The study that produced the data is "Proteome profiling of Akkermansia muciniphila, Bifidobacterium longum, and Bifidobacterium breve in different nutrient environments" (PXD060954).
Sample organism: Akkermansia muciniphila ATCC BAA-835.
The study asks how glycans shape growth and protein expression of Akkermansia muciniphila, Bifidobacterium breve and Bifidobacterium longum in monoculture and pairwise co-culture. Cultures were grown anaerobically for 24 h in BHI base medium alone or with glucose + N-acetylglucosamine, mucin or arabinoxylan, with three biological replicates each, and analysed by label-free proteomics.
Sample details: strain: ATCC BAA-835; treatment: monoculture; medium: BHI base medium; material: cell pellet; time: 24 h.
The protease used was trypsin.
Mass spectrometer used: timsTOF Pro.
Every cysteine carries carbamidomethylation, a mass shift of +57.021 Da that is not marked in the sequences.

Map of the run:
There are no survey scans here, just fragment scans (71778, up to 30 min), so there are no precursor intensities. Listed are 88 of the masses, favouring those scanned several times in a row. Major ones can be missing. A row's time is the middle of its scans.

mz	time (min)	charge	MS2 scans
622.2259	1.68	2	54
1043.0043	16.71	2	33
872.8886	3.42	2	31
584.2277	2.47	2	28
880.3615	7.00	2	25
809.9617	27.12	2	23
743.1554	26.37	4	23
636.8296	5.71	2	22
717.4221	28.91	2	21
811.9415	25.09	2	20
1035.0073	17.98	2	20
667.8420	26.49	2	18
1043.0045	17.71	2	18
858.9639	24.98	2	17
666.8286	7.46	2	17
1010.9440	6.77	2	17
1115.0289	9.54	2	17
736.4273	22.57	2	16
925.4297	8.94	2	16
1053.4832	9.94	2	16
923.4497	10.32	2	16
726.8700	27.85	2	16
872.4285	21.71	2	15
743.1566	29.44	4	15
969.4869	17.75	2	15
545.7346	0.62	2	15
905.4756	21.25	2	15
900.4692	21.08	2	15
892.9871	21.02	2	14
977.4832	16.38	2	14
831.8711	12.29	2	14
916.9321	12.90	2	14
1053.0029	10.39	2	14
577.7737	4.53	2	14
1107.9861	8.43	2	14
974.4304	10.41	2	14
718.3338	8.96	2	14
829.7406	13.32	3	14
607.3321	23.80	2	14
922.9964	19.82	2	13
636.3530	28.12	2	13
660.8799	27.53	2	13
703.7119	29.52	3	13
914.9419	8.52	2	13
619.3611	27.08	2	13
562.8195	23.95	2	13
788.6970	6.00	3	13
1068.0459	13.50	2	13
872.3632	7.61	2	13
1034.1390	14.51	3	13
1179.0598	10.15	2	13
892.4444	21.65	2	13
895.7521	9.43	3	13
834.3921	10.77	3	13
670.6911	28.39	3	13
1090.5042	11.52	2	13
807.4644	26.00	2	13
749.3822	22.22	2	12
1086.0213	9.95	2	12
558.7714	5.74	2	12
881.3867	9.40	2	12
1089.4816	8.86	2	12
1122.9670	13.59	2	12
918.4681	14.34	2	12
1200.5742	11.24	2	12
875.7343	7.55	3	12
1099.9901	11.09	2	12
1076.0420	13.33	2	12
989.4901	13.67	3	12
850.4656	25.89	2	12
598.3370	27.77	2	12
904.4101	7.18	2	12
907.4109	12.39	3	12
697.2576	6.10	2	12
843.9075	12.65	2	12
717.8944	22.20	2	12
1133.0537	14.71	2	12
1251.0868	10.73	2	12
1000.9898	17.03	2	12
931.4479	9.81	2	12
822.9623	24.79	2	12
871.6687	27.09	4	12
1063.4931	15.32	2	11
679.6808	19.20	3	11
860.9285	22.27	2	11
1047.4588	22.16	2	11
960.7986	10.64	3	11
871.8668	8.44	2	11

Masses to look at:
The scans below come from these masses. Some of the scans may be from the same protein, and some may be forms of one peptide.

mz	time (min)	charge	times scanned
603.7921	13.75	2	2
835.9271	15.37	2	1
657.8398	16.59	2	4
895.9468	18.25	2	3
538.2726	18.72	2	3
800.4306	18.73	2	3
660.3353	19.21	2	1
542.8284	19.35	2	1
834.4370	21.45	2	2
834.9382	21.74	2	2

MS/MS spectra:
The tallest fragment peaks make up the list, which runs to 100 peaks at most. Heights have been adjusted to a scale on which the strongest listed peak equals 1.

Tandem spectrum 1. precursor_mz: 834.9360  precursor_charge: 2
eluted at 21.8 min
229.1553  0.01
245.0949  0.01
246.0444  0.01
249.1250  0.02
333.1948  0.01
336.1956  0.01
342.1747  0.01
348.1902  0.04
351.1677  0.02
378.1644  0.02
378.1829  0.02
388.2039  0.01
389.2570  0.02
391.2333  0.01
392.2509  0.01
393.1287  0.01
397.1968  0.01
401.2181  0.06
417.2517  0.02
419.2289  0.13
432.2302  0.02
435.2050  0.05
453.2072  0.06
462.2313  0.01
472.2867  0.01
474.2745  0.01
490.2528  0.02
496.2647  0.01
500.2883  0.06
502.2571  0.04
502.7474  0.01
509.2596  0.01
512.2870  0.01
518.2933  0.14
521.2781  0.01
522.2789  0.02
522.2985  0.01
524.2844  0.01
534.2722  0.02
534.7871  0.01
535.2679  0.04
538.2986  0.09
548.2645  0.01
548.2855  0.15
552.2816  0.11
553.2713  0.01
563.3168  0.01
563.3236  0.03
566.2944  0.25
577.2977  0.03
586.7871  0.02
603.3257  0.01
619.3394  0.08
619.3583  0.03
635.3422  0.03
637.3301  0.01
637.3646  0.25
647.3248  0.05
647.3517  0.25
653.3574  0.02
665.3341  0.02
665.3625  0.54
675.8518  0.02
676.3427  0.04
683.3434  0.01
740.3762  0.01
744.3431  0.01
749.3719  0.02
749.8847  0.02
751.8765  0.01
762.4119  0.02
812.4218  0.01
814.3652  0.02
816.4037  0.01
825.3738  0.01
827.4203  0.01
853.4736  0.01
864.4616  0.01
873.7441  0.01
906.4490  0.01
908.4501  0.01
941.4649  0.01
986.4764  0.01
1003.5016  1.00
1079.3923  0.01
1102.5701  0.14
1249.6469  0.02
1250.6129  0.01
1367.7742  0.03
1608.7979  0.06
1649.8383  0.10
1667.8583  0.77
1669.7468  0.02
Assignments:
* 417.2517 = y3 +LER
* 518.2933 = y4 +T
* 619.3394 = y5 +T
* 906.4490 = y8 +TGE
* 1003.5016 = y9 +P
* 502.2571 = y9 2+
* 1102.5701 = y10 +V
* 1249.6469 = y11 +F
* 675.8518 = y12 2+ +T
* 749.3719 = y13 2+ +F
* 419.2289 = b4
* 566.2944 = b5 +F
* 665.3625 = b6 +V
* 762.4119 = b7 +P
* 500.2883 = y4-H2O
* 986.4764 = y9-NH3
* 740.3762 = y13-H2O 2+
* 401.2181 = b4-H2O
* 548.2855 = b5-H2O
* 647.3517 = b6-H2O
* 391.2333 = a4
* 538.2986 = a5
* 637.3646 = a6
* 1667.8583 = parent
* 249.1250 = int(FT)
* 348.1902 = int(TFV)
Putative peptide: LGFTFVPTGETTLER at M+1
How sure: 99%
From: YidE/YbjL duplication (Amuc_0856, B2UQF4)

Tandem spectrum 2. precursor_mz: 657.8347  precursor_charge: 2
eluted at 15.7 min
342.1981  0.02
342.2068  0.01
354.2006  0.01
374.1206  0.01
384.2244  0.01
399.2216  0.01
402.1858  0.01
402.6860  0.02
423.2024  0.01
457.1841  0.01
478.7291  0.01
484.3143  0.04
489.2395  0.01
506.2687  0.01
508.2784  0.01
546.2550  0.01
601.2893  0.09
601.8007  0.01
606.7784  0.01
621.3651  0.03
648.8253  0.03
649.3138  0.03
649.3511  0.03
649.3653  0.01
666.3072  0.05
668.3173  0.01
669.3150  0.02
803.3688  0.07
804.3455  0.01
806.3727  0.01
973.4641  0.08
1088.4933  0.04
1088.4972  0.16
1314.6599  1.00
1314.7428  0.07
Assignments:
* 506.2687 = y4
* 666.3072 = y5 +C
* 803.3688 = y6 +H
* 402.1858 = y6 2+
* 973.4641 = y8 +GL
* 1088.4972 = y9 +D
* 601.2893 = y10 2+ +L
* 342.1981 = b3 +LLD
* 399.2216 = b4 +G
* 649.3653 = b6 +LH
* 489.2395 = y4-NH3
* 478.7291 = y8-NH3 2+
* 621.3651 = a6
* 648.8253 = parent-H2O 2+
* 649.3138 = parent-NH3 2+
* 1314.6599 = parent
Putative peptide: LLDGLHCMVTR
How sure: 99%
From: YidE/YbjL duplication (Amuc_0856, B2UQF4)

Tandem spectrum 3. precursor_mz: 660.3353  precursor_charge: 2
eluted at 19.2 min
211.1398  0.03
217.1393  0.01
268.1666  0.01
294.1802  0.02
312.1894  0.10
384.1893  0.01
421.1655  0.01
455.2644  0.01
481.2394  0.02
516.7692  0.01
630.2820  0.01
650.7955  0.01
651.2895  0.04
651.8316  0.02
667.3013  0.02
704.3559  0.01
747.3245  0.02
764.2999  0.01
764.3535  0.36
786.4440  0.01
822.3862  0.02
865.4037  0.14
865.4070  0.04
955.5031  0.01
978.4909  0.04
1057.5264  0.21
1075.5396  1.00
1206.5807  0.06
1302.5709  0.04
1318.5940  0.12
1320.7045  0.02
Assignments:
* 667.3013 = y5
* 764.3535 = y6 +P
* 865.4037 = y7 +T
* 978.4909 = y8 +L
* 1075.5396 = y9 +P
* 1206.5807 = y10 +M
* 455.2644 = b4
* 747.3245 = y6-NH3
* 481.2394 = y8-NH3 2+
* 1057.5264 = y9-H2O
* 217.1393 = a2
* 651.8316 = parent-NH3 2+
* 294.1802 = int(PLT-H2O)
* 312.1894 = int(PLT)
Putative peptide: LMPLTPEDTFR
How sure: 99%
From: YidE/YbjL duplication (Amuc_0856, B2UQF4)

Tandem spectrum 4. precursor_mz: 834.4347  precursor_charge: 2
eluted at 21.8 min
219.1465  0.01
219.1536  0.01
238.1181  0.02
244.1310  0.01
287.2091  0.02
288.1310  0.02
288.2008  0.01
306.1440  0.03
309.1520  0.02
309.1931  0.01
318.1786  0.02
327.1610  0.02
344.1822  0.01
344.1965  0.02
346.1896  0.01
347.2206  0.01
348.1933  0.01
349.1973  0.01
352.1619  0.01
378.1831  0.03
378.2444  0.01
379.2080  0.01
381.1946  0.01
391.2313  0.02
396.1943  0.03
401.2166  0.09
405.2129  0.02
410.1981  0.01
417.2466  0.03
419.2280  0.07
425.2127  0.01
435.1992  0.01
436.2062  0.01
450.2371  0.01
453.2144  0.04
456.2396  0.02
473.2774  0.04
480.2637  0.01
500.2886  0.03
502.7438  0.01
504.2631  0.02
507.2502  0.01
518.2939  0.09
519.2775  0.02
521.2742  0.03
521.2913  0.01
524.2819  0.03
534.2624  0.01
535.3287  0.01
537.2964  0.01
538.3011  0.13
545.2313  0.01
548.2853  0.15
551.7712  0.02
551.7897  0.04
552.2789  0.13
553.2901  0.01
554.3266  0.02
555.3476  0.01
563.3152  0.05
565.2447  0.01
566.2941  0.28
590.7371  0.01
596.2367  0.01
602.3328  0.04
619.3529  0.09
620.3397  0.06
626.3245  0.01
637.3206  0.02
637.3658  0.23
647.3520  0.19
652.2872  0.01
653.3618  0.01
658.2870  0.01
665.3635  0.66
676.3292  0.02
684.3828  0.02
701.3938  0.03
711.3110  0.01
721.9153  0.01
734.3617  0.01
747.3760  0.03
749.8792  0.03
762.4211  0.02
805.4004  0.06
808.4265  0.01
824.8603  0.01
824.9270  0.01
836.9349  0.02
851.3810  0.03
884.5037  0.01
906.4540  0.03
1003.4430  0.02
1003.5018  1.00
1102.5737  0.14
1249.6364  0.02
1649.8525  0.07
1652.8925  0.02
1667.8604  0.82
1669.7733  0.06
Assignments:
* 417.2466 = y3 +LER
* 518.2939 = y4 +T
* 619.3529 = y5 +T
* 805.4004 = y7 +GE
* 906.4540 = y8 +T
* 1003.5018 = y9 +P
* 1102.5737 = y10 +V
* 551.7897 = y10 2+
* 1249.6364 = y11 +F
* 318.1786 = b3 +LGF
* 419.2280 = b4 +T
* 566.2941 = b5 +F
* 665.3635 = b6 +V
* 762.4211 = b7 +P
* 500.2886 = y4-H2O
* 401.2166 = b4-H2O
* 548.2853 = b5-H2O
* 647.3520 = b6-H2O
* 391.2313 = a4
* 538.3011 = a5
* 637.3658 = a6
* 1667.8604 = parent
* 306.1440 = int(GFT)
* 344.1822 = int(TLE)
* 344.1965 = int(FVP)
* 348.1933 = int(TFV)
* 378.1831 = int(FTF-H2O)
* 396.1943 = int(FTF)
* 453.2144 = int(GFTF)
Putative peptide: LGFTFVPTGETTLER
How sure: 99%
From: YidE/YbjL duplication (Amuc_0856, B2UQF4)

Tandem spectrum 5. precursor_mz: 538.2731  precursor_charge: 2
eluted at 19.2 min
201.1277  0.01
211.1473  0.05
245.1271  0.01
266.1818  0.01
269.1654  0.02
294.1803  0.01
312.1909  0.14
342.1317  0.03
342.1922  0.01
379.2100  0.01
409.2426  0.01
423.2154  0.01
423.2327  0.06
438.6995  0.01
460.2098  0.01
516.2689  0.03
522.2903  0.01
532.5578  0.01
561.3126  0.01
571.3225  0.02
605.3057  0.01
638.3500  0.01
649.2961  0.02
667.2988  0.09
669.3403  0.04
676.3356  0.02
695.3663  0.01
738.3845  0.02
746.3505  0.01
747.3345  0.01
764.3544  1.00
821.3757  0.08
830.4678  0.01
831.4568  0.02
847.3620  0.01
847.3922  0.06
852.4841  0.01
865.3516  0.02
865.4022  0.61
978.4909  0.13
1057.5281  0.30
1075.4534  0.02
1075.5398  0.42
Relative to scan 3, this peptide measures about 244.12 Da lighter. Shared peaks include that scan's y5, y6, y7 and y8.
Assignments:
* 423.2327 = y3 +TFR
* 667.2988 = y5 +ED
* 764.3544 = y6 +P
* 865.4022 = y7 +T
* 978.4909 = y8 +L
* 312.1909 = b3 +PLT
* 409.2426 = b4 +P
* 649.2961 = y5-H2O
* 746.3505 = y6-H2O
* 747.3345 = y6-NH3
* 847.3922 = y7-H2O
* 294.1803 = b3-H2O
* 1075.5398 = parent
Putative peptide: PLTPEDTFR
How sure: 99%
From: YidE/YbjL duplication (Amuc_0856, B2UQF4)

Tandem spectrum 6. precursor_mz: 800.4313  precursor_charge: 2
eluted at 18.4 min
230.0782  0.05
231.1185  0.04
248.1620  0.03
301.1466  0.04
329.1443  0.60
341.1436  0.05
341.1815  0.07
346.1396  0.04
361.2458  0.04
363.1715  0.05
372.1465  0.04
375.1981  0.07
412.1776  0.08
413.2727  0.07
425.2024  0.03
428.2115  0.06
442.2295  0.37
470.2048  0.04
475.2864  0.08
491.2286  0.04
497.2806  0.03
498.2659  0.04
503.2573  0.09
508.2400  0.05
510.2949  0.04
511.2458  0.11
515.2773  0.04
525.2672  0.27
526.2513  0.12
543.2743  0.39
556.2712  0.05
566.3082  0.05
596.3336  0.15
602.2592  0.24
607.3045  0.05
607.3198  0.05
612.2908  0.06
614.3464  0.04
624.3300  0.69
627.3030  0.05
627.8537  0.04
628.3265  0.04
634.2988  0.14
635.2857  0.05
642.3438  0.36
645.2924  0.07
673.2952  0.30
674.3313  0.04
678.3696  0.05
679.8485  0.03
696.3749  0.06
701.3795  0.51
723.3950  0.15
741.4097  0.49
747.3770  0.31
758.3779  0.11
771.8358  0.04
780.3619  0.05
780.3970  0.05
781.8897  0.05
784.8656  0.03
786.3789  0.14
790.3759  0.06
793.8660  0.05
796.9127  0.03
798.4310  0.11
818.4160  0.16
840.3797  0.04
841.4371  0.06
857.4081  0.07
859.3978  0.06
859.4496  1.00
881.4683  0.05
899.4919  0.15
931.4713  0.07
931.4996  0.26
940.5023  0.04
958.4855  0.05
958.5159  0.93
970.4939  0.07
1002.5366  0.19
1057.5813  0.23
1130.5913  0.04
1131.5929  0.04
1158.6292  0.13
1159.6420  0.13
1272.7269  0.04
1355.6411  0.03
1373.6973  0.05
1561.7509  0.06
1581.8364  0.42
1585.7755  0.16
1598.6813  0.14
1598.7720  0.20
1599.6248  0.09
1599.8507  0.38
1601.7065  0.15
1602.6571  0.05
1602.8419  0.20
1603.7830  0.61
Assignments:
* 248.1620 = y2 +TK
* 361.2458 = y3 +L
* 475.2864 = y4 +N
* 701.3795 = y6 +PE
* 859.4496 = y8 +GT
* 958.5159 = y9 +V
* 1057.5813 = y10 +V
* 1158.6292 = y11 +T
* 230.0782 = b2 +ND
* 329.1443 = b3 +V
* 442.2295 = b4 +L
* 543.2743 = b5 +T
* 642.3438 = b6 +V
* 741.4097 = b7 +V
* 798.4310 = b8 +G
* 899.4919 = b9 +T
* 841.4371 = y8-H2O
* 940.5023 = y9-H2O
* 627.8537 = y12-NH3 2+
* 425.2024 = b4-NH3
* 525.2672 = b5-H2O
* 526.2513 = b5-NH3
* 624.3300 = b6-H2O
* 723.3950 = b7-H2O
* 881.4683 = b9-H2O
* 301.1466 = a3
* 515.2773 = a5
* 614.3464 = a6
* 1599.8507 = parent
* 341.1436 = int(PEN)
* 413.2727 = int(VLTV)
* 1159.6420 = y11 isotope
Putative peptide: NDVLTVVGTPENLTK
How sure: 99%
From: YidE/YbjL duplication (Amuc_0856, B2UQF4)

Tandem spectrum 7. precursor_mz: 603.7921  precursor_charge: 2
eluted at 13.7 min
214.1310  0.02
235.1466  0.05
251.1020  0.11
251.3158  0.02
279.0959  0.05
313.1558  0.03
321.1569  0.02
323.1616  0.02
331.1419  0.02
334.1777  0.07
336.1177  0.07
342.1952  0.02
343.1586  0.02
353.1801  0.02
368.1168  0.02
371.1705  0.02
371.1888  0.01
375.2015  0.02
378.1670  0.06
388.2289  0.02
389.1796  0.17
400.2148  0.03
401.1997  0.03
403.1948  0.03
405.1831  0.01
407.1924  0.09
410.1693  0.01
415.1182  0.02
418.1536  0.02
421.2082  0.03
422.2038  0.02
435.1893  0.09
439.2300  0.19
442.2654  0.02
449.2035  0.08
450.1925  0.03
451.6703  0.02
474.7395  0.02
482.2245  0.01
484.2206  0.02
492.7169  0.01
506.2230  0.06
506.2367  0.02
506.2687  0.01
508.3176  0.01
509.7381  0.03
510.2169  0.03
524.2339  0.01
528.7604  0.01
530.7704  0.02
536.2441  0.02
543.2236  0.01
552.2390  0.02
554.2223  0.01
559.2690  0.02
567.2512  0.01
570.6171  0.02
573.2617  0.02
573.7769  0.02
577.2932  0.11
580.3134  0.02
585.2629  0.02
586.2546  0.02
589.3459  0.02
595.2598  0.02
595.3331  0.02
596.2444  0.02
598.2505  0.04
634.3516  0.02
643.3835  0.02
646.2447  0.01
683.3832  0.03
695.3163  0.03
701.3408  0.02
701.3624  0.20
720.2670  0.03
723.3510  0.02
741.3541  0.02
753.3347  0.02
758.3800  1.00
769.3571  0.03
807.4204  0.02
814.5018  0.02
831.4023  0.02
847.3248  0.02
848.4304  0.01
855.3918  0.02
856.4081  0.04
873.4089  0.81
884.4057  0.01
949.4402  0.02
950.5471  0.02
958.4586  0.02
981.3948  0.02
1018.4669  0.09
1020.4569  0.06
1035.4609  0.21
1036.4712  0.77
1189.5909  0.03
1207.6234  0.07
Assignments:
* 439.2300 = y3 +TYR
* 701.3624 = y5 +VY
* 758.3800 = y6 +G
* 873.4089 = y7 +D
* 1036.4712 = y8 +Y
* 334.1777 = b3 +AVY
* 449.2035 = b4 +D
* 506.2230 = b5 +G
* 321.1569 = y2-NH3
* 422.2038 = y3-NH3
* 585.2629 = y4-NH3
* 741.3541 = y6-NH3
* 855.3918 = y7-H2O
* 1018.4669 = y8-H2O
* 509.7381 = y8-H2O 2+
* 559.2690 = y9-H2O 2+
* 421.2082 = a4
* 251.1020 = int(YD-CO)
* 279.0959 = int(YD)
* 336.1177 = int(YDG)
* 378.1670 = int(VYD)
* 435.1893 = int(VYDG)
Putative peptide: AVYDGVYTYR
How sure: 99%
From: Lipoprotein (Amuc_0341, B2UMX4)

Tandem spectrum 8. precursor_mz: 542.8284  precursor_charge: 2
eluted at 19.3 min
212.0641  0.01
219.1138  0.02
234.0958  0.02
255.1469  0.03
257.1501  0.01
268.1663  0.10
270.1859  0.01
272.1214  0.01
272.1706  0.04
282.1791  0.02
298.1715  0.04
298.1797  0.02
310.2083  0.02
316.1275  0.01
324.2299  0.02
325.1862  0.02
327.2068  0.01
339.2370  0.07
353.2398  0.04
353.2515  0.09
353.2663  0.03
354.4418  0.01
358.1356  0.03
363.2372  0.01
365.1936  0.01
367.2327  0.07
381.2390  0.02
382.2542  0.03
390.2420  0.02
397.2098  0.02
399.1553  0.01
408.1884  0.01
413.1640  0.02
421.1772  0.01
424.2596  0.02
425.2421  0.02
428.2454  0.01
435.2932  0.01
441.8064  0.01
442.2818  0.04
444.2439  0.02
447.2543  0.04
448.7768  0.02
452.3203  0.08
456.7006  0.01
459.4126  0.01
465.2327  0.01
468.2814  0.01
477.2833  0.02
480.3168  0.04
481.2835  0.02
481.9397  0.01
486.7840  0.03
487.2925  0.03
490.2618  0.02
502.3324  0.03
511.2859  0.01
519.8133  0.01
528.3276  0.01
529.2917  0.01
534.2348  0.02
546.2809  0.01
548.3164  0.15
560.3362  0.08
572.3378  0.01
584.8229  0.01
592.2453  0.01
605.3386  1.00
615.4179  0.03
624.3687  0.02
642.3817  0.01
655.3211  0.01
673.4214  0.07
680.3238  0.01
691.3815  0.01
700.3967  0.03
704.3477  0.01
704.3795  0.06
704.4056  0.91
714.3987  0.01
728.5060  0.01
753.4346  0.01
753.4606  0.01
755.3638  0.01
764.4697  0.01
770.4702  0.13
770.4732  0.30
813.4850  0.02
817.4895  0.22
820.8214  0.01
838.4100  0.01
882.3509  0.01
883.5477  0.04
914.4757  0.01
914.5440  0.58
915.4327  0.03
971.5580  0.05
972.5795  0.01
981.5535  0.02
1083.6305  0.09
Assignments:
* 272.1706 = y2 +PR
* 548.3164 = y4 +YI
* 605.3386 = y5 +G
* 704.4056 = y6 +V
* 817.4895 = y7 +I
* 914.5440 = y8 +P
* 971.5580 = y9 +G
* 268.1663 = b3 +LGP
* 480.3168 = b5 +IV
* 700.3967 = b7 +GY
* 813.4850 = b8 +I
* 255.1469 = y2-NH3
* 363.2372 = b4-H2O
* 452.3203 = a5
* 367.2327 = int(GPIV)
Putative peptide: LGPIVGYIPR
How sure: 99%
From: YidE/YbjL duplication (Amuc_0856, B2UQF4)

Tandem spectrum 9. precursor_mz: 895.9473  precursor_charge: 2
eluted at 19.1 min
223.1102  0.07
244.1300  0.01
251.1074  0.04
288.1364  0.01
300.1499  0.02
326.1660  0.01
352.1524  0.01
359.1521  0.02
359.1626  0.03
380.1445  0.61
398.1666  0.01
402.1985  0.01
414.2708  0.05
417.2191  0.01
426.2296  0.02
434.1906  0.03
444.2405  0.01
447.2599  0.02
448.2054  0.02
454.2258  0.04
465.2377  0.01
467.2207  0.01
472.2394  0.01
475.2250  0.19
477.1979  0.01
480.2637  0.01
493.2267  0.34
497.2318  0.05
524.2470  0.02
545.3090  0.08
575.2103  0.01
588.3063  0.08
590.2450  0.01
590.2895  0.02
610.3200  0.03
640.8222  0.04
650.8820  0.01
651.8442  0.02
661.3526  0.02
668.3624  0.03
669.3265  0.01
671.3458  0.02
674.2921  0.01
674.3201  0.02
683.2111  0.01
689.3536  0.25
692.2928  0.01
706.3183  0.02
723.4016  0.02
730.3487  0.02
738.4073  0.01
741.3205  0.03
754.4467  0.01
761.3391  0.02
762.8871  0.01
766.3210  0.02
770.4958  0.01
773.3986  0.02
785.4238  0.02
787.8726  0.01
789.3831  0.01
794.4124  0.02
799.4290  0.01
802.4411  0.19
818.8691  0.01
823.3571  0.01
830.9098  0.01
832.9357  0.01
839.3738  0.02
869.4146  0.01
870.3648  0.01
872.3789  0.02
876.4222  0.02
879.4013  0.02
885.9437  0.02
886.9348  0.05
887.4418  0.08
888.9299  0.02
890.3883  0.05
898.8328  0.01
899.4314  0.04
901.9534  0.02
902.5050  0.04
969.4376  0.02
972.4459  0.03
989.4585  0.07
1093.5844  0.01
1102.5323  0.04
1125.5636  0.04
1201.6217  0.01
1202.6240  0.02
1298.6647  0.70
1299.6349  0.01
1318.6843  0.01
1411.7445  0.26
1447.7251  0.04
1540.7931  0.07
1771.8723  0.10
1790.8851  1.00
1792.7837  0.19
Assignments: no assignments
Putative peptide: unidentified

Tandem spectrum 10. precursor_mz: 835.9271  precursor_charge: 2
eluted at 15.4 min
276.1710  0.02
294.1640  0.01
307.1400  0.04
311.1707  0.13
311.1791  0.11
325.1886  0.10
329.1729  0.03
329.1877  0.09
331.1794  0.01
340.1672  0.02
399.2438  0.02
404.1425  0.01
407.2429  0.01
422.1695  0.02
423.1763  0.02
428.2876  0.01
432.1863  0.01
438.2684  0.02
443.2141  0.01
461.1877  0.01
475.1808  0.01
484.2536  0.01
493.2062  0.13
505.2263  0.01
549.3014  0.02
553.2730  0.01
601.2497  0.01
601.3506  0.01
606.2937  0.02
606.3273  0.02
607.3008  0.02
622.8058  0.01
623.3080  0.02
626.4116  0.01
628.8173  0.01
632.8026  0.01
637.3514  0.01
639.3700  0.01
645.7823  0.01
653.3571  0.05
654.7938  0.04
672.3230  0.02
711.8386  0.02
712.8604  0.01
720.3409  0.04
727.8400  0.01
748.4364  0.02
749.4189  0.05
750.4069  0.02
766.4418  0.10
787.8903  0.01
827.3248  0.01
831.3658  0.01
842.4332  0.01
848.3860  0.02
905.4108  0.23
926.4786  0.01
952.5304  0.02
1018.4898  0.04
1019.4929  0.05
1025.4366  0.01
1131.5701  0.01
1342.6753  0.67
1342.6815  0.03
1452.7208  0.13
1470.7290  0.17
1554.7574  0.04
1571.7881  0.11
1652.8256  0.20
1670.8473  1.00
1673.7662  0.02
Assignments:
* 307.1400 = y2 +CK
* 422.1695 = y3 +D
* 493.2062 = y4 +A
* 606.2937 = y5 +I
* 720.3409 = y6 +N
* 848.3860 = y7 +Q
* 905.4108 = y8 +G
* 1018.4898 = y9 +I
* 1131.5701 = y10 +L
* 623.3080 = y11 2+ +N
* 1342.6753 = y12 +P
* 1470.7290 = y13 +Q
* 1571.7881 = y14 +T
* 329.1877 = b3 +VTQ
* 653.3571 = b6 +PNL
* 766.4418 = b7 +I
* 831.3658 = y7-NH3
* 1452.7208 = y13-H2O
* 1554.7574 = y14-NH3
* 311.1707 = b3-H2O
* 748.4364 = b7-H2O
* 749.4189 = b7-NH3
* 1670.8473 = parent
* 438.2684 = int(PNLI)
* 1019.4929 = y9 isotope
Putative peptide: VTQPNLIGQNIADCK
How sure: 99%
From: YidE/YbjL duplication (Amuc_0856, B2UQF4)

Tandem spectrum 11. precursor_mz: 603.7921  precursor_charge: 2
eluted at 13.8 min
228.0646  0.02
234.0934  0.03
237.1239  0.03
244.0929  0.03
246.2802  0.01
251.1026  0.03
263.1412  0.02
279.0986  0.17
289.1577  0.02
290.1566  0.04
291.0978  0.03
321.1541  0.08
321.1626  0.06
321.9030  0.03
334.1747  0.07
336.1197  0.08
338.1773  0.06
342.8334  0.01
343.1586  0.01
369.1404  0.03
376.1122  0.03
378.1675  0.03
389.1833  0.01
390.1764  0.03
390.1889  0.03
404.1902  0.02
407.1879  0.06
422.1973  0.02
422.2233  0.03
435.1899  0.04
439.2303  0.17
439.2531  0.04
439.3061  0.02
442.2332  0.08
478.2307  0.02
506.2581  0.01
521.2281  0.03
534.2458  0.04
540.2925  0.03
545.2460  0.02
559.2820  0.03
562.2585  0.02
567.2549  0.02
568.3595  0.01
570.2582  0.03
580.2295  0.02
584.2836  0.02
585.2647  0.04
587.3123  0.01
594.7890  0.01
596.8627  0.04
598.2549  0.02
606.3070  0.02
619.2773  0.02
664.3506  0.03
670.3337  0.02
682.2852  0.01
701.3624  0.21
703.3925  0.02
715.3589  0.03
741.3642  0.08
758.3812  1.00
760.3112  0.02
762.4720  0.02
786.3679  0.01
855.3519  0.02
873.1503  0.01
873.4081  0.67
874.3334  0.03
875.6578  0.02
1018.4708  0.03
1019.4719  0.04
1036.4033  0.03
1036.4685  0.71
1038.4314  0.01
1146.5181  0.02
Same precursor as scan 7 and at about the same time. Shared peaks include scan 7's b3, y3, y5, y6, y7 and y8.
Assignments:
* 338.1773 = y2 +YR
* 439.2303 = y3 +T
* 701.3624 = y5 +VY
* 758.3812 = y6 +G
* 873.4081 = y7 +D
* 1036.4685 = y8 +Y
* 334.1747 = b3 +AVY
* 321.1541 = y2-NH3
* 422.1973 = y3-NH3
* 584.2836 = y4-H2O
* 585.2647 = y4-NH3
* 741.3642 = y6-NH3
* 1018.4708 = y8-H2O
* 594.7890 = parent-H2O 2+
* 251.1026 = int(YD-CO)
* 279.0986 = int(YD)
* 336.1197 = int(YDG)
* 378.1675 = int(VYD)
* 435.1899 = int(VYDG)
Putative peptide: AVYDGVYTYR
How sure: 99%
From: Lipoprotein (Amuc_0341, B2UMX4)

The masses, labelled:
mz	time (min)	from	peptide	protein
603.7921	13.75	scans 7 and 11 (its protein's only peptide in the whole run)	AVYDGVYTYR	Lipoprotein (B2UMX4) (rests on one peptide)
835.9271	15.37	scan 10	VTQPNLIGQNIADCK	YidE/YbjL duplication (B2UQF4)
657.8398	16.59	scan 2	LLDGLHCMVTR	YidE/YbjL duplication (B2UQF4)
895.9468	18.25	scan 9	unassigned	-
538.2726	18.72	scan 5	PLTPEDTFR	YidE/YbjL duplication (B2UQF4)
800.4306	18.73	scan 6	NDVLTVVGTPENLTK	YidE/YbjL duplication (B2UQF4)
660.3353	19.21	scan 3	LMPLTPEDTFR	YidE/YbjL duplication (B2UQF4)
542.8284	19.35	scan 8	LGPIVGYIPR	YidE/YbjL duplication (B2UQF4)
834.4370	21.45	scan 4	LGFTFVPTGETTLER	YidE/YbjL duplication (B2UQF4)
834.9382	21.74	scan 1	LGFTFVPTGETTLER at M+1	YidE/YbjL duplication (B2UQF4)

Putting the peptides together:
- Scans 1, 2, 3, 4, 5, 6, 8 and 10: 7 peptides of YidE/YbjL duplication (Amuc_0856, B2UQF4). These scans cover residues 197-222, 229-239, 310-339 and 403-412 of its 537 residues.